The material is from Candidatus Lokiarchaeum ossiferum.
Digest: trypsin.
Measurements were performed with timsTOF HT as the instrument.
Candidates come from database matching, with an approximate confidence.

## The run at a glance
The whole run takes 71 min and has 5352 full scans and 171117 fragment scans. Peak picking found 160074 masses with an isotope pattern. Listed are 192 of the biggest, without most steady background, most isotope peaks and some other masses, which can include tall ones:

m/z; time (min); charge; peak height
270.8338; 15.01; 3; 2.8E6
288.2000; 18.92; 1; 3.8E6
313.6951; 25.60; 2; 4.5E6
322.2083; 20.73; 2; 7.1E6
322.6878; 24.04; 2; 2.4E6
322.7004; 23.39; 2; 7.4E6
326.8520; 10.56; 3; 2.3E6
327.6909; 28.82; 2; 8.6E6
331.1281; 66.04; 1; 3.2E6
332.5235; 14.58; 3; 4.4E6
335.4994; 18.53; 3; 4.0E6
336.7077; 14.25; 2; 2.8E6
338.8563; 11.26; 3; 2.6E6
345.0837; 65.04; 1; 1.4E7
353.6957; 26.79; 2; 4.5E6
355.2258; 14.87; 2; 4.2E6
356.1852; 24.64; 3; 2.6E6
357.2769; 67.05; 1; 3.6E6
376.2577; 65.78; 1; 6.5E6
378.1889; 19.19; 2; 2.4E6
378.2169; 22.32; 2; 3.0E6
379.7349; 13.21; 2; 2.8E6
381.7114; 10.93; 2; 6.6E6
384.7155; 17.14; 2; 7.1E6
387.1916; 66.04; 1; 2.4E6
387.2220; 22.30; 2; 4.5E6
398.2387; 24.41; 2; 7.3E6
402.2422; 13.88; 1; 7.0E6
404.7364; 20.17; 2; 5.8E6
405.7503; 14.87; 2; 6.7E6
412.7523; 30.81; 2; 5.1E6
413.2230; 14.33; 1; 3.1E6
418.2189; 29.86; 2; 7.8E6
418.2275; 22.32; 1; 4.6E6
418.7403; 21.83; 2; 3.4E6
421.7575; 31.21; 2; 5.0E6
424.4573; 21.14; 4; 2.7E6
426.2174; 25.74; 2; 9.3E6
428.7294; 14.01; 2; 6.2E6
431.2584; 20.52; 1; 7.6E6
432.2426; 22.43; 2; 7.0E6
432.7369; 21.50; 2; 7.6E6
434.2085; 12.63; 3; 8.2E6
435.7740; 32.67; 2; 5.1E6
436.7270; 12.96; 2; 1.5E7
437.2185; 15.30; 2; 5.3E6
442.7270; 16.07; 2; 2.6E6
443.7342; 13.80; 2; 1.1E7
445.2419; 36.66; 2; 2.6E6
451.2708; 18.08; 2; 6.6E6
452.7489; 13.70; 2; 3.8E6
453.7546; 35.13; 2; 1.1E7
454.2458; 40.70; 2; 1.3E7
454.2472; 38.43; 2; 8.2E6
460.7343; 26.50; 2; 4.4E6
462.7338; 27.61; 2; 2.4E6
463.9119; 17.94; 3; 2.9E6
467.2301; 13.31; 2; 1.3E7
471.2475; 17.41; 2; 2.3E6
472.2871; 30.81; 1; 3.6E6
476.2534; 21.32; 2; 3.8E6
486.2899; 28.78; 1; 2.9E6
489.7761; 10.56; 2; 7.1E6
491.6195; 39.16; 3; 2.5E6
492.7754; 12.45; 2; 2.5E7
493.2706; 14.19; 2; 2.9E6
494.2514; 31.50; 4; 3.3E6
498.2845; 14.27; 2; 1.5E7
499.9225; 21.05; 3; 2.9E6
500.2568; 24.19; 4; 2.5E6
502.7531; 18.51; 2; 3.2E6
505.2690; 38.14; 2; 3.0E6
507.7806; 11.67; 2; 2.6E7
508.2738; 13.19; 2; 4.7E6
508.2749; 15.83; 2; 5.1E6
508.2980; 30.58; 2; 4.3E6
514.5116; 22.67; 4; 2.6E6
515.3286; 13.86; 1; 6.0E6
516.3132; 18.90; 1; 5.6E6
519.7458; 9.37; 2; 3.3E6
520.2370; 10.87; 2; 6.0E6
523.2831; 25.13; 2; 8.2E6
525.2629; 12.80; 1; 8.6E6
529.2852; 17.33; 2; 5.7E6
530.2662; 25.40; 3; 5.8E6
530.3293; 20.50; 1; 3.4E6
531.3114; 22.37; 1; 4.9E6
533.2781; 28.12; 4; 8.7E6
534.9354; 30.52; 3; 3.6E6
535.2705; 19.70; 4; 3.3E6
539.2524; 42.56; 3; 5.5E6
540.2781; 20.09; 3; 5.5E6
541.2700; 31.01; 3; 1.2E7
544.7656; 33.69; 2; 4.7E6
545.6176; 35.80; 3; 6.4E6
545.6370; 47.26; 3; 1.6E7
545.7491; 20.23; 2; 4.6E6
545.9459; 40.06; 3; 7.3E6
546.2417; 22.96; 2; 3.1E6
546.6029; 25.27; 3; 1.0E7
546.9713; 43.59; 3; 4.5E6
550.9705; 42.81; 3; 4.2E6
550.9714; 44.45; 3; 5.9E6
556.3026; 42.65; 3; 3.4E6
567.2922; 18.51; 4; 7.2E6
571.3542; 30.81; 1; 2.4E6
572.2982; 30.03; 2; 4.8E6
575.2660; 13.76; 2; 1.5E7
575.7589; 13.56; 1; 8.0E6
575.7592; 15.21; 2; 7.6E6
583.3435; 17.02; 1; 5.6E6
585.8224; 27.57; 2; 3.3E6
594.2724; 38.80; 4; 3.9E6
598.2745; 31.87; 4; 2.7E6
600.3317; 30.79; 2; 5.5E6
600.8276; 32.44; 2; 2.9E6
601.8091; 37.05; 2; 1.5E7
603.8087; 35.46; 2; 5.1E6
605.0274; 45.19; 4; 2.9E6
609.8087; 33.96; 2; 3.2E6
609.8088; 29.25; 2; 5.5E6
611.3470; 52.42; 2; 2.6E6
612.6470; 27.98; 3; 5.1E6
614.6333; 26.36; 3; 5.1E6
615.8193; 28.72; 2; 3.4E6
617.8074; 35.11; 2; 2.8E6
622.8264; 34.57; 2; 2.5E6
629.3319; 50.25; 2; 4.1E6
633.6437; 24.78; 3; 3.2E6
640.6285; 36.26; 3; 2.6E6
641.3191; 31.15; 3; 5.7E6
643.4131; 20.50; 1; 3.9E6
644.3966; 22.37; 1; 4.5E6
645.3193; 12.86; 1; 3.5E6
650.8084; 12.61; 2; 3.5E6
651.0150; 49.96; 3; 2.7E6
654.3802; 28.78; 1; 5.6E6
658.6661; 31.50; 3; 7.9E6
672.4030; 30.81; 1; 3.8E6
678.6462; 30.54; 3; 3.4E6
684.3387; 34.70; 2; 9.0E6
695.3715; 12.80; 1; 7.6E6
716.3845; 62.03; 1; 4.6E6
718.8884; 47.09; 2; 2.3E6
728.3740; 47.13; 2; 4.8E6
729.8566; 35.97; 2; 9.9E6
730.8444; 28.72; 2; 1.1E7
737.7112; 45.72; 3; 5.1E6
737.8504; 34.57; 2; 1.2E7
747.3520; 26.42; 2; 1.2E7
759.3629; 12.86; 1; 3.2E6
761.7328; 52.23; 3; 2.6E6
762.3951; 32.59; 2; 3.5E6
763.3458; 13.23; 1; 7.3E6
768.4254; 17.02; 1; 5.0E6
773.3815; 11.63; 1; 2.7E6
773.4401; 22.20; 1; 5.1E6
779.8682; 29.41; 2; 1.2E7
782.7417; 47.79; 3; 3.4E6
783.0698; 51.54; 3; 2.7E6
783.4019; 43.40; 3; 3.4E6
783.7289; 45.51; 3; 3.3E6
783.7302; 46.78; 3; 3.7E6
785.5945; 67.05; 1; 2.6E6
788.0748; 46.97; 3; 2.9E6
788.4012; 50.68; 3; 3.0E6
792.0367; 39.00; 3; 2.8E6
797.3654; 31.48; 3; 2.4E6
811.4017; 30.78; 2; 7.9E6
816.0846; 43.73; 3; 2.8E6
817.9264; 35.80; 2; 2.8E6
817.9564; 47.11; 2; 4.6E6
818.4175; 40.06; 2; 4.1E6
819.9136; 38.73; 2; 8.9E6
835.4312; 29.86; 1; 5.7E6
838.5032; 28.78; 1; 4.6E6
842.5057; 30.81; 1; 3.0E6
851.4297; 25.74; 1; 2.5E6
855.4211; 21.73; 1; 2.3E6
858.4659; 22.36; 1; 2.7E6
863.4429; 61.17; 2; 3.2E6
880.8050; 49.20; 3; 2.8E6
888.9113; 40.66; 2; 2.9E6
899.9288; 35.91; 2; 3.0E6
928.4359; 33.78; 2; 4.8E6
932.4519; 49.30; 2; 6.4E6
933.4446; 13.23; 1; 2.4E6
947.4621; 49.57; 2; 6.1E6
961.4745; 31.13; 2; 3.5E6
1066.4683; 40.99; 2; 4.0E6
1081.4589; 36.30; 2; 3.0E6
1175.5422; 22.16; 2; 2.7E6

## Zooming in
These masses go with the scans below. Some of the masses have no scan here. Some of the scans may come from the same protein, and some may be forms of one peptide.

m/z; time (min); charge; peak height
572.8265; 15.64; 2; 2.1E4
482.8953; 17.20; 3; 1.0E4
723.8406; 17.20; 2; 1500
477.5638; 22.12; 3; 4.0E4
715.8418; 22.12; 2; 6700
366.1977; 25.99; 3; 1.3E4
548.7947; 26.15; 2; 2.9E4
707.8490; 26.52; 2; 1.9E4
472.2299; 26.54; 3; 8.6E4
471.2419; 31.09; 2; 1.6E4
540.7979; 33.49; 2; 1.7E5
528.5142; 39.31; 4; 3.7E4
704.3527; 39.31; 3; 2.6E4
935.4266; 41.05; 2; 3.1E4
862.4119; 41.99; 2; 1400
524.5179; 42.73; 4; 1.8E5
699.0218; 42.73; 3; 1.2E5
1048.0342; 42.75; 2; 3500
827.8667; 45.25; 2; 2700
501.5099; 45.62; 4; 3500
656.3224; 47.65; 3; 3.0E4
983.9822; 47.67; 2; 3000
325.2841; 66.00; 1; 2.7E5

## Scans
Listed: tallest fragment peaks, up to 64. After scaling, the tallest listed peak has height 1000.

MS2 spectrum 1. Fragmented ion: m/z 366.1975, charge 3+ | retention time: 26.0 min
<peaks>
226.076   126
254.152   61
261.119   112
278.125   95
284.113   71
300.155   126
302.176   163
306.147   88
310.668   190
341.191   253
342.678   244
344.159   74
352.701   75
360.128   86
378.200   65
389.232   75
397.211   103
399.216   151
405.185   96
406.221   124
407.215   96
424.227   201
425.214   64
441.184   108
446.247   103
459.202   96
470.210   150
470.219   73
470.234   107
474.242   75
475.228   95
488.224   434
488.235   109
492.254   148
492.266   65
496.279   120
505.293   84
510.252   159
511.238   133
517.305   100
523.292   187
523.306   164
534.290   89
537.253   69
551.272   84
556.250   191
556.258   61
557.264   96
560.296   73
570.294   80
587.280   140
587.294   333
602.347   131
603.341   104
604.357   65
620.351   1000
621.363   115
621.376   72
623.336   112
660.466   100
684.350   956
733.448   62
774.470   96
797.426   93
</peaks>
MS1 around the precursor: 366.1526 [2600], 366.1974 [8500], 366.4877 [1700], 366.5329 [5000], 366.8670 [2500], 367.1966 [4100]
Putative peptide: GEIIPVM[Oxidation]GHK [0.70]; else GELIPVM[Oxidation]GHK [0.30]
Leucine and isoleucine cannot be told apart here.
Assignments (top candidate):
<peaks>
226.076   126 unknown
254.152   61 unknown
261.119   112 unknown
278.125   95 unknown
284.113   71 unknown
300.155   126 b3
302.176   163 unknown
306.147   88 unknown
310.668   190 unknown
341.191   253 y3
342.678   244 y6 2+
344.159   74 unknown
352.701   75 unknown
360.128   86 unknown
378.200   65 unknown
389.232   75 unknown
397.211   103 unknown
399.216   151 y7 2+
405.185   96 unknown
406.221   124 unknown
407.215   96 unknown
424.227   201 y4-CH4SO
425.214   64 unknown
441.184   108 unknown
446.247   103 unknown
459.202   96 unknown
470.210   150 unknown
470.219   73 y4-H2O
470.234   107 unknown
474.242   75 unknown
475.228   95 unknown
488.224   434 y4
488.235   109 unknown
492.254   148 unknown
492.266   65 unknown
496.279   120 unknown
505.293   84 unknown
510.252   159 unknown
511.238   133 unknown
517.305   100 unknown
523.292   187 unknown
523.306   164 unknown
534.290   89 unknown
537.253   69 unknown
551.272   84 unknown
556.250   191 unknown
556.258   61 unknown
557.264   96 unknown
560.296   73 unknown
570.294   80 unknown
587.280   140 unknown
587.294   333 y5
602.347   131 unknown
603.341   104 unknown
604.357   65 unknown
620.351   1000 y6-CH4SO
621.363   115 unknown
621.376   72 unknown
623.336   112 unknown
660.466   100 unknown
684.350   956 y6
733.448   62 unknown
774.470   96 unknown
797.426   93 y7
</peaks>

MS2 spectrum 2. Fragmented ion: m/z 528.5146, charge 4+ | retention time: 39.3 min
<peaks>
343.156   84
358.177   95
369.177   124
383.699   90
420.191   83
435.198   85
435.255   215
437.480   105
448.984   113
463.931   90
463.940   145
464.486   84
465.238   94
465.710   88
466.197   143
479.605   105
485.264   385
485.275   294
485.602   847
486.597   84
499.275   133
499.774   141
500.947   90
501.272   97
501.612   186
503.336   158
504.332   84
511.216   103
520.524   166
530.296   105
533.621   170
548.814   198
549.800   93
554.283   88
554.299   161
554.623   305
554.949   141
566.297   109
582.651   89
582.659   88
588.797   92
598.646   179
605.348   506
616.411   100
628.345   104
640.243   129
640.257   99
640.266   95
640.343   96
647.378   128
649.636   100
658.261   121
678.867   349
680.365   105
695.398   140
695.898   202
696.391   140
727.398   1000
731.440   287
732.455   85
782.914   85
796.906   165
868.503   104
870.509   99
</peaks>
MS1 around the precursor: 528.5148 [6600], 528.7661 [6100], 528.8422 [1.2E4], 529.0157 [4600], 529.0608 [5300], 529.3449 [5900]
Putative peptide: EGDLNEPM[Oxidation]LVEHDLSIRK [0.99]
Assignments:
<peaks>
343.156   84 unknown
358.177   95 internal PM[Oxidation]L
369.177   124 unknown
383.699   90 unknown
420.191   83 unknown
435.198   85 unknown
435.255   215 unknown
437.480   105 unknown
448.984   113 unknown
463.931   90 unknown
463.940   145 unknown
464.486   84 unknown
465.238   94 unknown
465.710   88 unknown
466.197   143 unknown
479.605   105 unknown
485.264   385 y12 3+
485.275   294 unknown
485.602   847 unknown
486.597   84 unknown
499.275   133 y8 2+
499.774   141 y8 2+ M+1
500.947   90 unknown
501.272   97 unknown
501.612   186 unknown
503.336   158 y4
504.332   84 unknown
511.216   103 b5-H2O
520.524   166 unknown
530.296   105 unknown
533.621   170 unknown
548.814   198 y9 2+
549.800   93 unknown
554.283   88 unknown
554.299   161 unknown
554.623   305 unknown
554.949   141 unknown
566.297   109 y14 3+
582.651   89 unknown
582.659   88 unknown
588.797   92 unknown
598.646   179 unknown
605.348   506 y10 2+
616.411   100 y5
628.345   104 unknown
640.243   129 unknown
640.257   99 b6-H2O
640.266   95 unknown
640.343   96 unknown
647.378   128 unknown
649.636   100 unknown
658.261   121 b6
678.867   349 y11 2+
680.365   105 unknown
695.398   140 y12-CH4SO 2+
695.898   202 y12-CH4SO 2+ M+1
696.391   140 unknown
727.398   1000 y12 2+
731.440   287 y6
732.455   85 unknown
782.914   85 y13-H2O 2+
796.906   165 unknown
868.503   104 y7
870.509   99 unknown
</peaks>

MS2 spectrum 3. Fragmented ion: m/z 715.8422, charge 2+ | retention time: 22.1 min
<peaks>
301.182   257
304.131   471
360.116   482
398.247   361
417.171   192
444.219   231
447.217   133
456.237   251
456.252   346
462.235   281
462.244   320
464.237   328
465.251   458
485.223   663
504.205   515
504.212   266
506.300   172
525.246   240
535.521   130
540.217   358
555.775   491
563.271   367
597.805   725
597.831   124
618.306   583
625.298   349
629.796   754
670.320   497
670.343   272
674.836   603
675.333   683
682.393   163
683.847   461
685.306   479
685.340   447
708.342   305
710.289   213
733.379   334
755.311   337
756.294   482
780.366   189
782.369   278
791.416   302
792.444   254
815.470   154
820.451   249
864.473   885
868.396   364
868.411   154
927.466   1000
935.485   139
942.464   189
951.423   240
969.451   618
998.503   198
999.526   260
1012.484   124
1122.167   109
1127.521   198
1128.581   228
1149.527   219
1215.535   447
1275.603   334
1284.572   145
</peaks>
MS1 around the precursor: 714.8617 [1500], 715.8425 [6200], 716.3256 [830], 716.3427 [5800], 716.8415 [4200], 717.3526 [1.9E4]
Putative peptide: TAMEAHNITPM[Oxidation]AK [0.99]
Assignments:
<peaks>
301.182   257 unknown
304.131   471 b3
360.116   482 unknown
398.247   361 unknown
417.171   192 unknown
444.219   231 unknown
447.217   133 unknown
456.237   251 unknown
456.252   346 unknown
462.235   281 y4
462.244   320 unknown
464.237   328 y8 2+
465.251   458 unknown
485.223   663 b9 2+
504.205   515 unknown
504.212   266 b5
506.300   172 unknown
525.246   240 unknown
535.521   130 unknown
540.217   358 unknown
555.775   491 unknown
563.271   367 unknown
597.805   725 unknown
597.831   124 unknown
618.306   583 unknown
625.298   349 unknown
629.796   754 y11 2+
670.320   497 unknown
670.343   272 unknown
674.836   603 unknown
675.333   683 unknown
682.393   163 unknown
683.847   461 unknown
685.306   479 unknown
685.340   447 unknown
708.342   305 unknown
710.289   213 unknown
733.379   334 unknown
755.311   337 b7
756.294   482 unknown
780.366   189 unknown
782.369   278 unknown
791.416   302 unknown
792.444   254 unknown
815.470   154 unknown
820.451   249 unknown
864.473   885 unknown
868.396   364 b8
868.411   154 unknown
927.466   1000 y8
935.485   139 unknown
942.464   189 unknown
951.423   240 b9-H2O
969.451   618 unknown
998.503   198 y9
999.526   260 unknown
1012.484   124 unknown
1122.167   109 unknown
1127.521   198 unknown
1128.581   228 unknown
1149.527   219 b11-CH4SO
1215.535   447 unknown
1275.603   334 unknown
1284.572   145 b12
</peaks>

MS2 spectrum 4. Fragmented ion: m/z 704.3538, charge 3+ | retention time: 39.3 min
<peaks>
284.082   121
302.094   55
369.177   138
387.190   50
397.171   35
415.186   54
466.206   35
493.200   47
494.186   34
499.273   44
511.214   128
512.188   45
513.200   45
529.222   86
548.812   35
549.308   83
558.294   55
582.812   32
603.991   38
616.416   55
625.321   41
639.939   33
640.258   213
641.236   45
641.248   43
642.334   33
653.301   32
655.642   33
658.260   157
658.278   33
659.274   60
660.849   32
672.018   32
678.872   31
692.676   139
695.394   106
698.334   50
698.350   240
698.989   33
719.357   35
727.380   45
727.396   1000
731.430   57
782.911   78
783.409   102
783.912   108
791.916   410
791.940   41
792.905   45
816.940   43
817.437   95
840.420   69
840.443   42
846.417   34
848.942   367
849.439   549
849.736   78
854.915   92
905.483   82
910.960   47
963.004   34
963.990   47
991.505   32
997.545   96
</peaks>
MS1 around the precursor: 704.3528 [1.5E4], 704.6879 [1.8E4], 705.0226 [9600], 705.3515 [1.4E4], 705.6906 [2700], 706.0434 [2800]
The same neutral mass as scan 2, at another charge and at about the same time. Recurring here: that scan's b6, y5, y6, y8 2+, y9 2+, y11 2+ and y12 2+.
Putative peptide: EGDLNEPM[Oxidation]LVEHDLSIRK [0.99]
Assignments:
<peaks>
284.082   121 b3-H2O
302.094   55 b3
369.177   138 unknown
387.190   50 a4
397.171   35 b4-H2O
415.186   54 b4
466.206   35 unknown
493.200   47 unknown
494.186   34 unknown
499.273   44 y8 2+
511.214   128 b5-H2O
512.188   45 unknown
513.200   45 unknown
529.222   86 b5
548.812   35 y9 2+
549.308   83 unknown
558.294   55 unknown
582.812   32 unknown
603.991   38 y15 3+
616.416   55 y5
625.321   41 unknown
639.939   33 unknown
640.258   213 b6-H2O
641.236   45 b6-NH3
641.248   43 unknown
642.334   33 y16 3+
653.301   32 unknown
655.642   33 unknown
658.260   157 b6
658.278   33 unknown
659.274   60 unknown
660.849   32 unknown
672.018   32 unknown
678.872   31 y11 2+
692.676   139 unknown
695.394   106 y12-CH4SO 2+
698.334   50 unknown
698.350   240 prec-H2O 3+
698.989   33 unknown
719.357   35 unknown
727.380   45 unknown
727.396   1000 y12 2+
731.430   57 y6
782.911   78 y13-H2O 2+
783.409   102 y13-NH3 2+
783.912   108 y13-NH3 2+ M+1
791.916   410 y13 2+
791.940   41 unknown
792.905   45 unknown
816.940   43 y14-CH4SO 2+
817.437   95 unknown
840.420   69 y14-NH3 2+
840.443   42 unknown
846.417   34 unknown
848.942   367 y14 2+
849.439   549 y14 2+ M+1
849.736   78 unknown
854.915   92 unknown
905.483   82 y15 2+
910.960   47 unknown
963.004   34 y16 2+
963.990   47 unknown
991.505   32 y17 2+
997.545   96 y8
</peaks>

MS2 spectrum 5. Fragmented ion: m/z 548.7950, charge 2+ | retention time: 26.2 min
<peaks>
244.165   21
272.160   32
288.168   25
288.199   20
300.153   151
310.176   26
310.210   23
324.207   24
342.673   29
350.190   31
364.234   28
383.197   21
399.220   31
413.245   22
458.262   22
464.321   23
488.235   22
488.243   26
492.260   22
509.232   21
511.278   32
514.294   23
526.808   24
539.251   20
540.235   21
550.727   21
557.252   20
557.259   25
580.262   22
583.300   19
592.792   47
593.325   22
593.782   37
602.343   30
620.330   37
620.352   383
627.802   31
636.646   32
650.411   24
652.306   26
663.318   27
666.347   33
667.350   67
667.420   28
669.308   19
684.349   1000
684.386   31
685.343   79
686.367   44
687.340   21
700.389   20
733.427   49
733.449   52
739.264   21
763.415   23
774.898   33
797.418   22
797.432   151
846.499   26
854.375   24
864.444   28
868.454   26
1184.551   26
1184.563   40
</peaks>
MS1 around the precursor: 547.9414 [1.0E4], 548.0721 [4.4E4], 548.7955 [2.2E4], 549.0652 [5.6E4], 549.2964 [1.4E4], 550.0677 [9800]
Putative peptide: GEIIPVM[Oxidation]GHK [0.55]; else GELIPVM[Oxidation]GHK [0.20]
Leucine and isoleucine cannot be told apart here.
Assignments (top candidate):
<peaks>
244.165   21 unknown
272.160   32 a3
288.168   25 unknown
288.199   20 unknown
300.153   151 b3
310.176   26 unknown
310.210   23 internal IPV
324.207   24 unknown
342.673   29 y6 2+
350.190   31 unknown
364.234   28 unknown
383.197   21 unknown
399.220   31 y7 2+
413.245   22 b4
458.262   22 unknown
464.321   23 unknown
488.235   22 y4
488.243   26 unknown
492.260   22 unknown
509.232   21 unknown
511.278   32 y9-H2O 2+
514.294   23 unknown
526.808   24 unknown
539.251   20 unknown
540.235   21 unknown
550.727   21 unknown
557.252   20 unknown
557.259   25 unknown
580.262   22 unknown
583.300   19 unknown
592.792   47 unknown
593.325   22 unknown
593.782   37 unknown
602.343   30 unknown
620.330   37 unknown
620.352   383 y6-CH4SO
627.802   31 unknown
636.646   32 unknown
650.411   24 unknown
652.306   26 unknown
663.318   27 unknown
666.347   33 unknown
667.350   67 unknown
667.420   28 unknown
669.308   19 unknown
684.349   1000 y6
684.386   31 unknown
685.343   79 unknown
686.367   44 unknown
687.340   21 unknown
700.389   20 unknown
733.427   49 unknown
733.449   52 unknown
739.264   21 unknown
763.415   23 unknown
774.898   33 unknown
797.418   22 unknown
797.432   151 y7
846.499   26 unknown
854.375   24 unknown
864.444   28 unknown
868.454   26 unknown
1184.551   26 unknown
1184.563   40 unknown
</peaks>

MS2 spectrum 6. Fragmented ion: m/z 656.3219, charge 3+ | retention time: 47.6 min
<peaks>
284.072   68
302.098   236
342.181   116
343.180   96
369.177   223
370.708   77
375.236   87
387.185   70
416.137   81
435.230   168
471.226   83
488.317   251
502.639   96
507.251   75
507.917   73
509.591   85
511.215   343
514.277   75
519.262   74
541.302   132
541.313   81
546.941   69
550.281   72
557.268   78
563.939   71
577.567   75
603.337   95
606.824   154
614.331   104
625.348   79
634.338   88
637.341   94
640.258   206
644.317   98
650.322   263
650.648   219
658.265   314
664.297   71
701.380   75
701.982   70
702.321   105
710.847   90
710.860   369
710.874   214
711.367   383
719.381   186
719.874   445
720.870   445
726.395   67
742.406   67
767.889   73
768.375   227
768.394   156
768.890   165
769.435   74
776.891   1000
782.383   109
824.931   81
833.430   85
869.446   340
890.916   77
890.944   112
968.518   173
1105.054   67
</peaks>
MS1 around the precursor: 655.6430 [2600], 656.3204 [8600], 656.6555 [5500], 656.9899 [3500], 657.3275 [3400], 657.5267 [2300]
Against scan 4, the neutral mass is about 144.10 Da lighter. Recurring here: that scan's b3 and b6. Moved by the same mass, divided by the ion's charge: that scan's y11 2+ to 606.824 (y10 2+ here), y13 2+ to 719.874 (y12 2+ here), y14 2+ to 776.891 (y13 2+ here), y15 2+ to 833.430 (y14 2+ here), y16 2+ to 890.944 (y15 2+ here).
Putative peptide: EGDLNEPMLVEHDLSIR [0.99]
Assignments:
<peaks>
284.072   68 unknown
302.098   236 b3
342.181   116 unknown
343.180   96 unknown
369.177   223 unknown
370.708   77 y6 2+
375.236   87 y3
387.185   70 unknown
416.137   81 unknown
435.230   168 y7 2+
471.226   83 internal EPML
488.317   251 y4
502.639   96 unknown
507.251   75 unknown
507.917   73 unknown
509.591   85 unknown
511.215   343 b5-H2O
514.277   75 unknown
519.262   74 unknown
541.302   132 y9 2+
541.313   81 unknown
546.941   69 unknown
550.281   72 unknown
557.268   78 unknown
563.939   71 unknown
577.567   75 unknown
603.337   95 y5
606.824   154 y10 2+
614.331   104 unknown
625.348   79 unknown
634.338   88 unknown
637.341   94 unknown
640.258   206 b6-H2O
644.317   98 unknown
650.322   263 prec-H2O 3+
650.648   219 prec-NH3 3+
658.265   314 b6
664.297   71 unknown
701.380   75 unknown
701.982   70 unknown
702.321   105 unknown
710.847   90 unknown
710.860   369 y12-H2O 2+
710.874   214 unknown
711.367   383 y12-NH3 2+
719.381   186 unknown
719.874   445 y12 2+
720.870   445 unknown
726.395   67 unknown
742.406   67 unknown
767.889   73 y13-H2O 2+
768.375   227 y13-NH3 2+
768.394   156 unknown
768.890   165 unknown
769.435   74 unknown
776.891   1000 y13 2+
782.383   109 unknown
824.931   81 y14-NH3 2+
833.430   85 y14 2+
869.446   340 y7
890.916   77 unknown
890.944   112 y15 2+
968.518   173 y8
1105.054   67 unknown
</peaks>

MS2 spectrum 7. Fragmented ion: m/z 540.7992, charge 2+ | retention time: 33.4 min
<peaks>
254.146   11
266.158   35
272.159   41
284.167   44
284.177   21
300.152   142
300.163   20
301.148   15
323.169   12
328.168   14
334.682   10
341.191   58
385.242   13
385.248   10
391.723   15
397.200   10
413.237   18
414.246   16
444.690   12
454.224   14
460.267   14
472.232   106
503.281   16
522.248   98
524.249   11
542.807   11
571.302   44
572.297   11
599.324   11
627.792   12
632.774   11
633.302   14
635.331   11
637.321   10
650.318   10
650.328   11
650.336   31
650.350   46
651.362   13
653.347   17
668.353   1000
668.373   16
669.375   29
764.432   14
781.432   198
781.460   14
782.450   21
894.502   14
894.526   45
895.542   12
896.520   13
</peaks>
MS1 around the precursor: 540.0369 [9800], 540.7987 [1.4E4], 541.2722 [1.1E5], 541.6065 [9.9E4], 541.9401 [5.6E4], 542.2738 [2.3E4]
Putative peptide: GEIIPVMGHK [0.70]; else GELIPVMGHK [0.30]
Leucine and isoleucine cannot be told apart here.
Assignments (top candidate):
<peaks>
254.146   11 unknown
266.158   35 y2-H2O
272.159   41 a3
284.167   44 y2
284.177   21 unknown
300.152   142 b3
300.163   20 unknown
301.148   15 unknown
323.169   12 unknown
328.168   14 internal PVM
334.682   10 y6 2+
341.191   58 y3
385.242   13 a4
385.248   10 unknown
391.723   15 unknown
397.200   10 unknown
413.237   18 b4
414.246   16 unknown
444.690   12 unknown
454.224   14 y4-H2O
460.267   14 unknown
472.232   106 y4
503.281   16 y9-H2O 2+
522.248   98 internal PVMGH
524.249   11 unknown
542.807   11 unknown
571.302   44 y5
572.297   11 unknown
599.324   11 unknown
627.792   12 unknown
632.774   11 unknown
633.302   14 unknown
635.331   11 unknown
637.321   10 unknown
650.318   10 unknown
650.328   11 unknown
650.336   31 unknown
650.350   46 unknown
651.362   13 unknown
653.347   17 unknown
668.353   1000 y6
668.373   16 unknown
669.375   29 unknown
764.432   14 unknown
781.432   198 y7
781.460   14 unknown
782.450   21 unknown
894.502   14 unknown
894.526   45 y8
895.542   12 unknown
896.520   13 unknown
</peaks>

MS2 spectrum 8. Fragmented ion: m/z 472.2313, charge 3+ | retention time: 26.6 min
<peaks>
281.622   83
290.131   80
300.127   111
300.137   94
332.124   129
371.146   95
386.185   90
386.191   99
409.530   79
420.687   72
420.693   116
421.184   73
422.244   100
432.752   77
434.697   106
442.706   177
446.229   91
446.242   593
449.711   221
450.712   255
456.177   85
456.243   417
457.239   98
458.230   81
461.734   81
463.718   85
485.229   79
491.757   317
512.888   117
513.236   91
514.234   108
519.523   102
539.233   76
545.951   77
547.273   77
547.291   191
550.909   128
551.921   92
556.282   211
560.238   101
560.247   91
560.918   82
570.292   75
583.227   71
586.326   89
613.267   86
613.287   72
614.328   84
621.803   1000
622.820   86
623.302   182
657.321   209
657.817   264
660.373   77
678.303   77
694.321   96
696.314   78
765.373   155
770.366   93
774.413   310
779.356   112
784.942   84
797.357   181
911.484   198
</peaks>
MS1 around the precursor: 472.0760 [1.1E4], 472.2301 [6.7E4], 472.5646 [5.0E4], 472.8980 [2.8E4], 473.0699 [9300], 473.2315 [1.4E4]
Against scan 3, this peptide measures about 16.00 Da lighter. Shared peaks include scan 3's b9 2+. Moved by the same mass, divided by the ion's charge: that scan's y4 to 446.242, y8 to 911.484, y8 2+ to 456.243, y11 2+ to 621.803.
Putative peptide: TAMEAHNITPMAK [0.99]
Assignments:
<peaks>
281.622   83 unknown
290.131   80 unknown
300.127   111 unknown
300.137   94 internal PMA
332.124   129 unknown
371.146   95 unknown
386.185   90 unknown
386.191   99 unknown
409.530   79 unknown
420.687   72 unknown
420.693   116 unknown
421.184   73 unknown
422.244   100 unknown
432.752   77 unknown
434.697   106 b8 2+
442.706   177 unknown
446.229   91 unknown
446.242   593 y4
449.711   221 unknown
450.712   255 unknown
456.177   85 unknown
456.243   417 y8 2+
457.239   98 unknown
458.230   81 unknown
461.734   81 unknown
463.718   85 unknown
485.229   79 b9 2+
491.757   317 y9 2+
512.888   117 unknown
513.236   91 unknown
514.234   108 unknown
519.523   102 unknown
539.233   76 unknown
545.951   77 unknown
547.273   77 y10-H2O 2+
547.291   191 y5
550.909   128 unknown
551.921   92 unknown
556.282   211 y10 2+
560.238   101 unknown
560.247   91 unknown
560.918   82 unknown
570.292   75 unknown
583.227   71 unknown
586.326   89 unknown
613.267   86 unknown
613.287   72 y11-NH3 2+
614.328   84 unknown
621.803   1000 y11 2+
622.820   86 unknown
623.302   182 unknown
657.321   209 y12 2+
657.817   264 y12 2+ M+1
660.373   77 y6
678.303   77 unknown
694.321   96 unknown
696.314   78 unknown
765.373   155 unknown
770.366   93 unknown
774.413   310 y7
779.356   112 unknown
784.942   84 unknown
797.357   181 unknown
911.484   198 y8
</peaks>

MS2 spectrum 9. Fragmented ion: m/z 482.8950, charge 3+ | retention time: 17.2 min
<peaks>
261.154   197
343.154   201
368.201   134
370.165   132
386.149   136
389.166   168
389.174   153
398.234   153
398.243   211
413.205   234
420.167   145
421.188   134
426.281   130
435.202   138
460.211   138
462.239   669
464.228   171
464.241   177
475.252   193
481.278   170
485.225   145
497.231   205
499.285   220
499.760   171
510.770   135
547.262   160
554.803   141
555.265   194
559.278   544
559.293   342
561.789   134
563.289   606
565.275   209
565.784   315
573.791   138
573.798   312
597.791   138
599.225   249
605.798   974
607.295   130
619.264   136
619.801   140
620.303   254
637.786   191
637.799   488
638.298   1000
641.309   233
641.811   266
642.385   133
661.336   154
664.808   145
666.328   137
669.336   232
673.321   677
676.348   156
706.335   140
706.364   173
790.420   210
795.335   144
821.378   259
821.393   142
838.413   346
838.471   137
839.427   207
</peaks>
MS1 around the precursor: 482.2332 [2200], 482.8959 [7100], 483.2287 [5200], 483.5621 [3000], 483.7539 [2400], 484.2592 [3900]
Compared with scan 3, this peptide measures about 15.99 Da heavier. The peaks in common include scan 3's y4 and y8 2+. Shifted by that mass, divided by the ion's charge: that scan's y11 2+ to 637.799.
Putative peptide: TAM[Oxidation]EAHNITPM[Oxidation]AK [0.99]
Assignments:
<peaks>
261.154   197 unknown
343.154   201 unknown
368.201   134 unknown
370.165   132 unknown
386.149   136 unknown
389.166   168 unknown
389.174   153 unknown
398.234   153 unknown
398.243   211 y4-CH4SO
413.205   234 unknown
420.167   145 unknown
421.188   134 unknown
426.281   130 unknown
435.202   138 unknown
460.211   138 unknown
462.239   669 y4
464.228   171 unknown
464.241   177 y8 2+
475.252   193 unknown
481.278   170 unknown
485.225   145 unknown
497.231   205 unknown
499.285   220 unknown
499.760   171 y9 2+
510.770   135 unknown
547.262   160 unknown
554.803   141 unknown
555.265   194 unknown
559.278   544 unknown
559.293   342 unknown
561.789   134 unknown
563.289   606 y5
565.275   209 unknown
565.784   315 unknown
573.791   138 unknown
573.798   312 unknown
597.791   138 unknown
599.225   249 unknown
605.798   974 y11-CH4SO 2+
607.295   130 unknown
619.264   136 unknown
619.801   140 unknown
620.303   254 unknown
637.786   191 unknown
637.799   488 y11 2+
638.298   1000 unknown
641.309   233 unknown
641.811   266 unknown
642.385   133 unknown
661.336   154 unknown
664.808   145 y12-NH3 2+
666.328   137 unknown
669.336   232 unknown
673.321   677 y12 2+
676.348   156 unknown
706.335   140 unknown
706.364   173 unknown
790.420   210 y7
795.335   144 unknown
821.378   259 unknown
821.393   142 unknown
838.413   346 unknown
838.471   137 unknown
839.427   207 unknown
</peaks>

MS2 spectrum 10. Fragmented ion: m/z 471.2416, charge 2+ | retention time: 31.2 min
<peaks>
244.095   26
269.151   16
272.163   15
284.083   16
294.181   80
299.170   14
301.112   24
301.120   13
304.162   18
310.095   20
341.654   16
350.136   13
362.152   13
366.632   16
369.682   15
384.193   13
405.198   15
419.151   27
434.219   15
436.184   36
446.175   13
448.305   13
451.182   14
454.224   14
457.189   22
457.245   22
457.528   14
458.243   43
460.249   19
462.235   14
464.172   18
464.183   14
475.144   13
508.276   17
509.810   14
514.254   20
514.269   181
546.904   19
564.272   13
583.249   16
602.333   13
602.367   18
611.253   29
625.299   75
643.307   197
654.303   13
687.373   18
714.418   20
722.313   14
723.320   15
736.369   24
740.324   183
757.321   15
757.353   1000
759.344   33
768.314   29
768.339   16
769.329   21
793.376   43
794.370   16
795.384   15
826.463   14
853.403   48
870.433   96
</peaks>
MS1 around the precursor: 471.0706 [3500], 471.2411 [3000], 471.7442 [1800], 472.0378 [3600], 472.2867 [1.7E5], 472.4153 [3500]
Putative peptide: ALNEGYFK [0.99]
Assignments:
<peaks>
244.095   26 unknown
269.151   16 unknown
272.163   15 unknown
284.083   16 unknown
294.181   80 y2
299.170   14 b3
301.112   24 internal NEG
301.120   13 unknown
304.162   18 unknown
310.095   20 unknown
341.654   16 unknown
350.136   13 internal EGY
362.152   13 unknown
366.632   16 unknown
369.682   15 unknown
384.193   13 unknown
405.198   15 unknown
419.151   27 unknown
434.219   15 unknown
436.184   36 unknown
446.175   13 unknown
448.305   13 unknown
451.182   14 unknown
454.224   14 unknown
457.189   22 unknown
457.245   22 y3
457.528   14 unknown
458.243   43 unknown
460.249   19 unknown
462.235   14 prec-H2O 2+
464.172   18 unknown
464.183   14 unknown
475.144   13 unknown
508.276   17 unknown
509.810   14 unknown
514.254   20 unknown
514.269   181 y4
546.904   19 unknown
564.272   13 unknown
583.249   16 unknown
602.333   13 unknown
602.367   18 unknown
611.253   29 unknown
625.299   75 y5-H2O
643.307   197 y5
654.303   13 unknown
687.373   18 unknown
714.418   20 unknown
722.313   14 unknown
723.320   15 unknown
736.369   24 unknown
740.324   183 y6-NH3
757.321   15 unknown
757.353   1000 y6
759.344   33 unknown
768.314   29 unknown
768.339   16 unknown
769.329   21 unknown
793.376   43 unknown
794.370   16 unknown
795.384   15 unknown
826.463   14 unknown
853.403   48 y7-NH3
870.433   96 y7
</peaks>

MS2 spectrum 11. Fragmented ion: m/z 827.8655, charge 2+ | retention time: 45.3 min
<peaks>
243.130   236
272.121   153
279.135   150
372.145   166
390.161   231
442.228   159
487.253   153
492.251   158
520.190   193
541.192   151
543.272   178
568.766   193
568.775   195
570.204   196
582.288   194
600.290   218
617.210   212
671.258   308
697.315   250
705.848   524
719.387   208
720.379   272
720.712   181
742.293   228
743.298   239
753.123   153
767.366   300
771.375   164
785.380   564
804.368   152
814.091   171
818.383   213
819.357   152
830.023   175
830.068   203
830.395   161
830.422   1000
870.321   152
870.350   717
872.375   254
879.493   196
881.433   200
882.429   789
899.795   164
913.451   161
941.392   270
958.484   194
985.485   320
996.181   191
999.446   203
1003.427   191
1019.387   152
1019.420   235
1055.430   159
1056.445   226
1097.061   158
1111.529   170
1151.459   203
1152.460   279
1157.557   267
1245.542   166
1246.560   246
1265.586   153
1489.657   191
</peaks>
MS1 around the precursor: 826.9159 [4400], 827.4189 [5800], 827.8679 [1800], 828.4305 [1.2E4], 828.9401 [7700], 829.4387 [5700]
Putative peptide: AGSSSPLNAGAATC[Carbamidomethyl]MLM[Oxidation] [0.90]; else AGSSSPLNAGAATC[Carbamidomethyl]M[Oxidation]LM [0.05]
Too few site-determining ions to place the modification firmly.
Assignments (top candidate):
<peaks>
243.130   236 unknown
272.121   153 internal SSP
279.135   150 y2
372.145   166 b5-H2O
390.161   231 b5
442.228   159 unknown
487.253   153 unknown
492.251   158 unknown
520.190   193 unknown
541.192   151 unknown
543.272   178 unknown
568.766   193 unknown
568.775   195 unknown
570.204   196 y4
582.288   194 b7-H2O
600.290   218 b7
617.210   212 unknown
671.258   308 y5
697.315   250 b8-NH3
705.848   524 unknown
719.387   208 unknown
720.379   272 unknown
720.712   181 unknown
742.293   228 y6
743.298   239 unknown
753.123   153 unknown
767.366   300 b9-H2O
771.375   164 unknown
785.380   564 b9
804.368   152 unknown
814.091   171 unknown
818.383   213 unknown
819.357   152 prec-NH3 2+
830.023   175 unknown
830.068   203 unknown
830.395   161 unknown
830.422   1000 unknown
870.321   152 unknown
870.350   717 y8
872.375   254 unknown
879.493   196 unknown
881.433   200 unknown
882.429   789 unknown
899.795   164 unknown
913.451   161 b11
941.392   270 y9
958.484   194 unknown
985.485   320 unknown
996.181   191 unknown
999.446   203 unknown
1003.427   191 unknown
1019.387   152 unknown
1019.420   235 unknown
1055.430   159 y10
1056.445   226 unknown
1097.061   158 unknown
1111.529   170 unknown
1151.459   203 unknown
1152.460   279 unknown
1157.557   267 unknown
1245.542   166 b14
1246.560   246 unknown
1265.586   153 y12
1489.657   191 b16
</peaks>

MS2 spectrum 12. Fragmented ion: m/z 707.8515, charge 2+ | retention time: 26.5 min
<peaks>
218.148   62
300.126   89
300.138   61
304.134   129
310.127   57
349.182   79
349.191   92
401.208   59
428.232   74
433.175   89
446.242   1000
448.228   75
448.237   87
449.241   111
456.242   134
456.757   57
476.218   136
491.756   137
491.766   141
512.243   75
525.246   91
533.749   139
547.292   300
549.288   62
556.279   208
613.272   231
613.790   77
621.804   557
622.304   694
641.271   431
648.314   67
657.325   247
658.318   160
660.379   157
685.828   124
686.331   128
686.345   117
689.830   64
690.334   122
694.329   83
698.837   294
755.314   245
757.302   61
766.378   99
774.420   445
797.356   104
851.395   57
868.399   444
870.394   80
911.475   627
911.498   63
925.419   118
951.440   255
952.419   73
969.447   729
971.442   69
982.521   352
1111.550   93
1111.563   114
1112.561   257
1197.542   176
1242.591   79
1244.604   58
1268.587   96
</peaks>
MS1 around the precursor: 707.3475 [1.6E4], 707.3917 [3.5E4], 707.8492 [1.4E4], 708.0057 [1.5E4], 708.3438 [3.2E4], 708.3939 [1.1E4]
Same neutral mass as scan 8, at another charge and at about the same time. Shared peaks include scan 8's y6, y7, y8, y8 2+, y9 2+, y10 2+, y11 2+ and y12 2+.
Putative peptide: TAMEAHNITPMAK [0.99]
Assignments:
<peaks>
218.148   62 y2
300.126   89 unknown
300.138   61 internal PMA
304.134   129 b3
310.127   57 unknown
349.182   79 unknown
349.191   92 y3
401.208   59 unknown
428.232   74 y4-H2O
433.175   89 b4
446.242   1000 y4
448.228   75 unknown
448.237   87 unknown
449.241   111 unknown
456.242   134 y8 2+
456.757   57 unknown
476.218   136 b9-H2O 2+
491.756   137 y9 2+
491.766   141 unknown
512.243   75 unknown
525.246   91 b10-NH3 2+
533.749   139 b10 2+
547.292   300 y5
549.288   62 unknown
556.279   208 y10 2+
613.272   231 unknown
613.790   77 unknown
621.804   557 y11 2+
622.304   694 y11 2+ M+1
641.271   431 b6
648.314   67 y12-H2O 2+
657.325   247 y12 2+
658.318   160 unknown
660.379   157 y6
685.828   124 unknown
686.331   128 unknown
686.345   117 unknown
689.830   64 unknown
690.334   122 unknown
694.329   83 unknown
698.837   294 prec-H2O 2+
755.314   245 b7
757.302   61 unknown
766.378   99 unknown
774.420   445 y7
797.356   104 unknown
851.395   57 unknown
868.399   444 b8
870.394   80 unknown
911.475   627 y8
911.498   63 unknown
925.419   118 unknown
951.440   255 b9-H2O
952.419   73 b9-NH3
969.447   729 b9
971.442   69 unknown
982.521   352 y9
1111.550   93 unknown
1111.563   114 y10
1112.561   257 unknown
1197.542   176 b11
1242.591   79 y11
1244.604   58 unknown
1268.587   96 b12
</peaks>

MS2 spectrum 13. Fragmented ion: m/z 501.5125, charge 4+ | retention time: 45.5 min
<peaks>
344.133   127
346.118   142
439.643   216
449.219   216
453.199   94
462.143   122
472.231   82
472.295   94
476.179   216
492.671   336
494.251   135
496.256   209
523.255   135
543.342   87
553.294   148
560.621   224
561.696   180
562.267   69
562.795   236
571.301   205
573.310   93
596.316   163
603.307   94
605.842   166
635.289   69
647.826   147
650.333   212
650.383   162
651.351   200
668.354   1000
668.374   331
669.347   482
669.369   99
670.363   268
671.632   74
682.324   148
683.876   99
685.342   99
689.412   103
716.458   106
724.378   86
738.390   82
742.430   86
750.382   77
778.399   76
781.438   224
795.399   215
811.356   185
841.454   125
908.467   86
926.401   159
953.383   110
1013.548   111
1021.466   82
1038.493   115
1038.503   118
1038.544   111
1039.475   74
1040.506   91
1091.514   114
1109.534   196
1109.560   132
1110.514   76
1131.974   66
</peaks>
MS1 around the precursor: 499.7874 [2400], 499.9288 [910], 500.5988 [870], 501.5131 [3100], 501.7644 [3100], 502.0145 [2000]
Putative peptide: ALNEGYFKGEIIPVMGHK [0.90]
Assignments:
<peaks>
344.133   127 unknown
346.118   142 unknown
439.643   216 unknown
449.219   216 unknown
453.199   94 unknown
462.143   122 unknown
472.231   82 y4
472.295   94 unknown
476.179   216 unknown
492.671   336 unknown
494.251   135 unknown
496.256   209 unknown
523.255   135 unknown
543.342   87 unknown
553.294   148 unknown
560.621   224 unknown
561.696   180 unknown
562.267   69 unknown
562.795   236 unknown
571.301   205 y5
573.310   93 unknown
596.316   163 unknown
603.307   94 unknown
605.842   166 unknown
635.289   69 unknown
647.826   147 unknown
650.333   212 unknown
650.383   162 unknown
651.351   200 unknown
668.354   1000 y6
668.374   331 unknown
669.347   482 unknown
669.369   99 y12-H2O 2+
670.363   268 unknown
671.632   74 unknown
682.324   148 unknown
683.876   99 unknown
685.342   99 unknown
689.412   103 unknown
716.458   106 unknown
724.378   86 unknown
738.390   82 unknown
742.430   86 unknown
750.382   77 unknown
778.399   76 unknown
781.438   224 y7
795.399   215 unknown
811.356   185 unknown
841.454   125 unknown
908.467   86 unknown
926.401   159 unknown
953.383   110 unknown
1013.548   111 unknown
1021.466   82 unknown
1038.493   115 unknown
1038.503   118 unknown
1038.544   111 unknown
1039.475   74 unknown
1040.506   91 unknown
1091.514   114 b10-H2O
1109.534   196 b10
1109.560   132 unknown
1110.514   76 unknown
1131.974   66 unknown
</peaks>

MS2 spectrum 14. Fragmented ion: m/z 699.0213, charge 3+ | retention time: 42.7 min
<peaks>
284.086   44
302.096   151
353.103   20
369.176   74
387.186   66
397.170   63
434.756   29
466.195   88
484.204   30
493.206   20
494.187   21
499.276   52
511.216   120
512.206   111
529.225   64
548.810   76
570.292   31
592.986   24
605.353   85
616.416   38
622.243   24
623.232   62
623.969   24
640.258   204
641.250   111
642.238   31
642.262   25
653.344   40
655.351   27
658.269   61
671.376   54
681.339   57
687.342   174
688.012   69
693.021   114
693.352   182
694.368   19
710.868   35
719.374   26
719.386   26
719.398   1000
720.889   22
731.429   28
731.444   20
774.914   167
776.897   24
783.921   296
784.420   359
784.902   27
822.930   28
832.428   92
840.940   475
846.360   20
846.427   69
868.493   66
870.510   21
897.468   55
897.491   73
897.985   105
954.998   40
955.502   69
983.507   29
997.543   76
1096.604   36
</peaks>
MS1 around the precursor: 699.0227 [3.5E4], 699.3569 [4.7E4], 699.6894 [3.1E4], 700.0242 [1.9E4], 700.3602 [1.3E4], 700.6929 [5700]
Against scan 2, the neutral mass is about 15.99 Da lighter. Shared peaks include that scan's b6, y5, y6, y7, y8 2+, y9 2+ and y10 2+. Shifted by that mass, divided by the ion's charge: that scan's y12 2+ to 719.398.
Putative peptide: EGDLNEPMLVEHDLSIRK [0.99]
Assignments:
<peaks>
284.086   44 b3-H2O
302.096   151 b3
353.103   20 unknown
369.176   74 unknown
387.186   66 unknown
397.170   63 b4-H2O
434.756   29 y7 2+
466.195   88 unknown
484.204   30 unknown
493.206   20 unknown
494.187   21 unknown
499.276   52 y8 2+
511.216   120 b5-H2O
512.206   111 unknown
529.225   64 b5
548.810   76 y9 2+
570.292   31 internal PMLVE
592.986   24 unknown
605.353   85 y10 2+
616.416   38 y5
622.243   24 unknown
623.232   62 unknown
623.969   24 unknown
640.258   204 b6-H2O
641.250   111 unknown
642.238   31 unknown
642.262   25 unknown
653.344   40 unknown
655.351   27 unknown
658.269   61 b6
671.376   54 unknown
681.339   57 unknown
687.342   174 unknown
688.012   69 unknown
693.021   114 prec-H2O 3+
693.352   182 prec-NH3 3+
694.368   19 unknown
710.868   35 unknown
719.374   26 unknown
719.386   26 unknown
719.398   1000 y12 2+
720.889   22 unknown
731.429   28 unknown
731.444   20 y6
774.914   167 y13-H2O 2+
776.897   24 unknown
783.921   296 y13 2+
784.420   359 y13 2+ M+1
784.902   27 unknown
822.930   28 unknown
832.428   92 y14-NH3 2+
840.940   475 y14 2+
846.360   20 unknown
846.427   69 unknown
868.493   66 y7
870.510   21 unknown
897.468   55 unknown
897.491   73 y15 2+
897.985   105 y15 2+ M+1
954.998   40 y16 2+
955.502   69 y16 2+ M+1
983.507   29 y17 2+
997.543   76 y8
1096.604   36 y9
</peaks>

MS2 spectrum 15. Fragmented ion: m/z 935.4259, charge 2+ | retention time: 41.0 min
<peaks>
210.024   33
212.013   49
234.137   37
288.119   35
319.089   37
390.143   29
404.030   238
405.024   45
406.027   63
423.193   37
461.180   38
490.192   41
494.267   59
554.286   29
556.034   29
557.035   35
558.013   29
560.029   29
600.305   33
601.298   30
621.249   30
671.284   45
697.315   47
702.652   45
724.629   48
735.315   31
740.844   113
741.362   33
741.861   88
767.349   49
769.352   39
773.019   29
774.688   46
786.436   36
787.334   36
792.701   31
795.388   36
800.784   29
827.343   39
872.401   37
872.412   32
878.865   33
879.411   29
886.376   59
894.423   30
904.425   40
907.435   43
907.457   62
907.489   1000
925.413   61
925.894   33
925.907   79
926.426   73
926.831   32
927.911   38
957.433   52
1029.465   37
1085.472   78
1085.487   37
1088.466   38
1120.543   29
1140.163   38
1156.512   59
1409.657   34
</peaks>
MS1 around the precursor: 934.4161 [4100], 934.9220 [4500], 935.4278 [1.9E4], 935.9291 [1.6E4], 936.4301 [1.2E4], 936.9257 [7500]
Against scan 11, the neutral mass is about 215.12 Da heavier. Moved by the same mass: scan 11's y2 to 494.267 (y4 here), y5 to 886.376 (y7 here), y6 to 957.433 (y8 here), y8 to 1085.472 (y10 here), y9 to 1156.512 (y11 here).
Putative peptide: AGSSSPLNAGAATC[Carbamidomethyl]MLM[Oxidation]SK [0.85]; else AGSSSPLNAGAATC[Carbamidomethyl]M[Oxidation]LMSK [0.05]
Too few site-determining ions to place the modification firmly.
Assignments (top candidate):
<peaks>
210.024   33 unknown
212.013   49 unknown
234.137   37 unknown
288.119   35 unknown
319.089   37 unknown
390.143   29 unknown
404.030   238 unknown
405.024   45 unknown
406.027   63 unknown
423.193   37 unknown
461.180   38 unknown
490.192   41 unknown
494.267   59 y4
554.286   29 unknown
556.034   29 unknown
557.035   35 unknown
558.013   29 unknown
560.029   29 unknown
600.305   33 b7
601.298   30 unknown
621.249   30 unknown
671.284   45 unknown
697.315   47 b8-NH3
702.652   45 unknown
724.629   48 unknown
735.315   31 unknown
740.844   113 y14 2+
741.362   33 unknown
741.861   88 unknown
767.349   49 unknown
769.352   39 unknown
773.019   29 unknown
774.688   46 unknown
786.436   36 unknown
787.334   36 unknown
792.701   31 unknown
795.388   36 unknown
800.784   29 unknown
827.343   39 unknown
872.401   37 unknown
872.412   32 unknown
878.865   33 unknown
879.411   29 unknown
886.376   59 y7
894.423   30 unknown
904.425   40 unknown
907.435   43 unknown
907.457   62 unknown
907.489   1000 unknown
925.413   61 unknown
925.894   33 unknown
925.907   79 unknown
926.426   73 prec-H2O 2+
926.831   32 unknown
927.911   38 unknown
957.433   52 y8
1029.465   37 unknown
1085.472   78 y10
1085.487   37 unknown
1088.466   38 unknown
1120.543   29 unknown
1140.163   38 unknown
1156.512   59 y11
1409.657   34 unknown
</peaks>

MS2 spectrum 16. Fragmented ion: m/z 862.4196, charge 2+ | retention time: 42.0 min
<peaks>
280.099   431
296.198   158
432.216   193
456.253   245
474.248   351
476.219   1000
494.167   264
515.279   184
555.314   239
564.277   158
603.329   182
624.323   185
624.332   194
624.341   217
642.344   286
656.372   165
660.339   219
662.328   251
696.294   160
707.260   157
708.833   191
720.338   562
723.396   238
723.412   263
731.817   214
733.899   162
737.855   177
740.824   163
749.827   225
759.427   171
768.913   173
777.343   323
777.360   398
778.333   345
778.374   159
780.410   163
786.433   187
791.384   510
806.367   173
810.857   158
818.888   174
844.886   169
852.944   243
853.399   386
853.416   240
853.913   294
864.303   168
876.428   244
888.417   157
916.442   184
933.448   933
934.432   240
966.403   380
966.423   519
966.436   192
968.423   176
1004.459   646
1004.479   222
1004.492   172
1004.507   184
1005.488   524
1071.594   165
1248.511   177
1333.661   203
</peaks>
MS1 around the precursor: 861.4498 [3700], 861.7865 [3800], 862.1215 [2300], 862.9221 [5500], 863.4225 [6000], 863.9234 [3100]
Putative peptide: IISMGW[Dioxidation]AGVDPSVM[Oxidation]GR [0.30]; else IISM[Dioxidation]GWAGVDPSVM[Oxidation]GR [0.05]
Too few site-determining ions to place the modification firmly.
Assignments (top candidate):
<peaks>
280.099   431 unknown
296.198   158 b3-H2O
432.216   193 unknown
456.253   245 unknown
474.248   351 unknown
476.219   1000 unknown
494.167   264 internal SMGW[Dioxidation]
515.279   184 unknown
555.314   239 unknown
564.277   158 unknown
603.329   182 unknown
624.323   185 unknown
624.332   194 unknown
624.341   217 unknown
642.344   286 unknown
656.372   165 unknown
660.339   219 unknown
662.328   251 y6
696.294   160 unknown
707.260   157 unknown
708.833   191 unknown
720.338   562 b6
723.396   238 unknown
723.412   263 unknown
731.817   214 unknown
733.899   162 unknown
737.855   177 unknown
740.824   163 y14-NH3 2+
749.827   225 unknown
759.427   171 unknown
768.913   173 unknown
777.343   323 unknown
777.360   398 y7
778.333   345 unknown
778.374   159 unknown
780.410   163 unknown
786.433   187 unknown
791.384   510 b7
806.367   173 unknown
810.857   158 unknown
818.888   174 unknown
844.886   169 unknown
852.944   243 unknown
853.399   386 prec-H2O 2+
853.416   240 unknown
853.913   294 prec-NH3 2+
864.303   168 unknown
876.428   244 y8
888.417   157 unknown
916.442   184 unknown
933.448   933 y9
934.432   240 unknown
966.403   380 unknown
966.423   519 unknown
966.436   192 unknown
968.423   176 unknown
1004.459   646 unknown
1004.479   222 y10
1004.492   172 unknown
1004.507   184 unknown
1005.488   524 unknown
1071.594   165 unknown
1248.511   177 unknown
1333.661   203 unknown
</peaks>

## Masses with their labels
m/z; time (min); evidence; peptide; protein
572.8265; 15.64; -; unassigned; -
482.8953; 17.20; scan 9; TAM[Oxidation]EAHNITPM[Oxidation]AK; 3-ketoacyl-CoA thiolase (A0ABY6HRC0)
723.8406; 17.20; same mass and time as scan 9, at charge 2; TAM[Oxidation]EAHNITPM[Oxidation]AK; 3-ketoacyl-CoA thiolase (A0ABY6HRC0)
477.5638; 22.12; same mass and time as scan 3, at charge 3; TAMEAHNITPM[Oxidation]AK; 3-ketoacyl-CoA thiolase (A0ABY6HRC0)
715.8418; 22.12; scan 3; TAMEAHNITPM[Oxidation]AK; 3-ketoacyl-CoA thiolase (A0ABY6HRC0)
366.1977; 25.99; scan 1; GEIIPVM[Oxidation]GHK (I or L uncertain); 3-ketoacyl-CoA thiolase (A0ABY6HRC0)
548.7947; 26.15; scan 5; GEIIPVM[Oxidation]GHK (uncertain); 3-ketoacyl-CoA thiolase (A0ABY6HRC0), if the peptide is right
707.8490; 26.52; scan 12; TAMEAHNITPMAK; 3-ketoacyl-CoA thiolase (A0ABY6HRC0)
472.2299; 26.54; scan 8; TAMEAHNITPMAK; 3-ketoacyl-CoA thiolase (A0ABY6HRC0)
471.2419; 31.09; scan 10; ALNEGYFK; 3-ketoacyl-CoA thiolase (A0ABY6HRC0)
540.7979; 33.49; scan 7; GEIIPVMGHK (I or L uncertain); 3-ketoacyl-CoA thiolase (A0ABY6HRC0)
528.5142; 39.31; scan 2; EGDLNEPM[Oxidation]LVEHDLSIRK; 3-ketoacyl-CoA thiolase (A0ABY6HRC0)
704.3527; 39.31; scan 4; EGDLNEPM[Oxidation]LVEHDLSIRK; 3-ketoacyl-CoA thiolase (A0ABY6HRC0)
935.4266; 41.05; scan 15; AGSSSPLNAGAATC[Carbamidomethyl]MLM[Oxidation]SK (site uncertain); 3-ketoacyl-CoA thiolase (A0ABY6HRC0)
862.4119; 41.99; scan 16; IISMGW[Dioxidation]AGVDPSVM[Oxidation]GR (only a guess); 3-ketoacyl-CoA thiolase (A0ABY6HRC0), if the peptide is right
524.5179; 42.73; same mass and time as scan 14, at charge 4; EGDLNEPMLVEHDLSIRK; 3-ketoacyl-CoA thiolase (A0ABY6HRC0)
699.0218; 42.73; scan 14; EGDLNEPMLVEHDLSIRK; 3-ketoacyl-CoA thiolase (A0ABY6HRC0)
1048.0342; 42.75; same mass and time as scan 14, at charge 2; EGDLNEPMLVEHDLSIRK; 3-ketoacyl-CoA thiolase (A0ABY6HRC0)
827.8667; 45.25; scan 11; AGSSSPLNAGAATC[Carbamidomethyl]MLM[Oxidation] (site uncertain); 3-ketoacyl-CoA thiolase (A0ABY6HRC0)
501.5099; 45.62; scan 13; ALNEGYFKGEIIPVMGHK; 3-ketoacyl-CoA thiolase (A0ABY6HRC0)
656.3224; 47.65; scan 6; EGDLNEPMLVEHDLSIR; 3-ketoacyl-CoA thiolase (A0ABY6HRC0)
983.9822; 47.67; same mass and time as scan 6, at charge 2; EGDLNEPMLVEHDLSIR; 3-ketoacyl-CoA thiolase (A0ABY6HRC0)
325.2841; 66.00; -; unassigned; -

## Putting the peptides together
- Scans 1, 2, 3, 4, 6, 7, 8, 9, 10, 11, 12, 13, 14 and 15: 8 peptides of 3-ketoacyl-CoA thiolase (NEF87_001314, A0ABY6HRC0). These scans cover residues 206-241 and 286-317 of its 437 residues. Scans 5 and 16 may belong here too.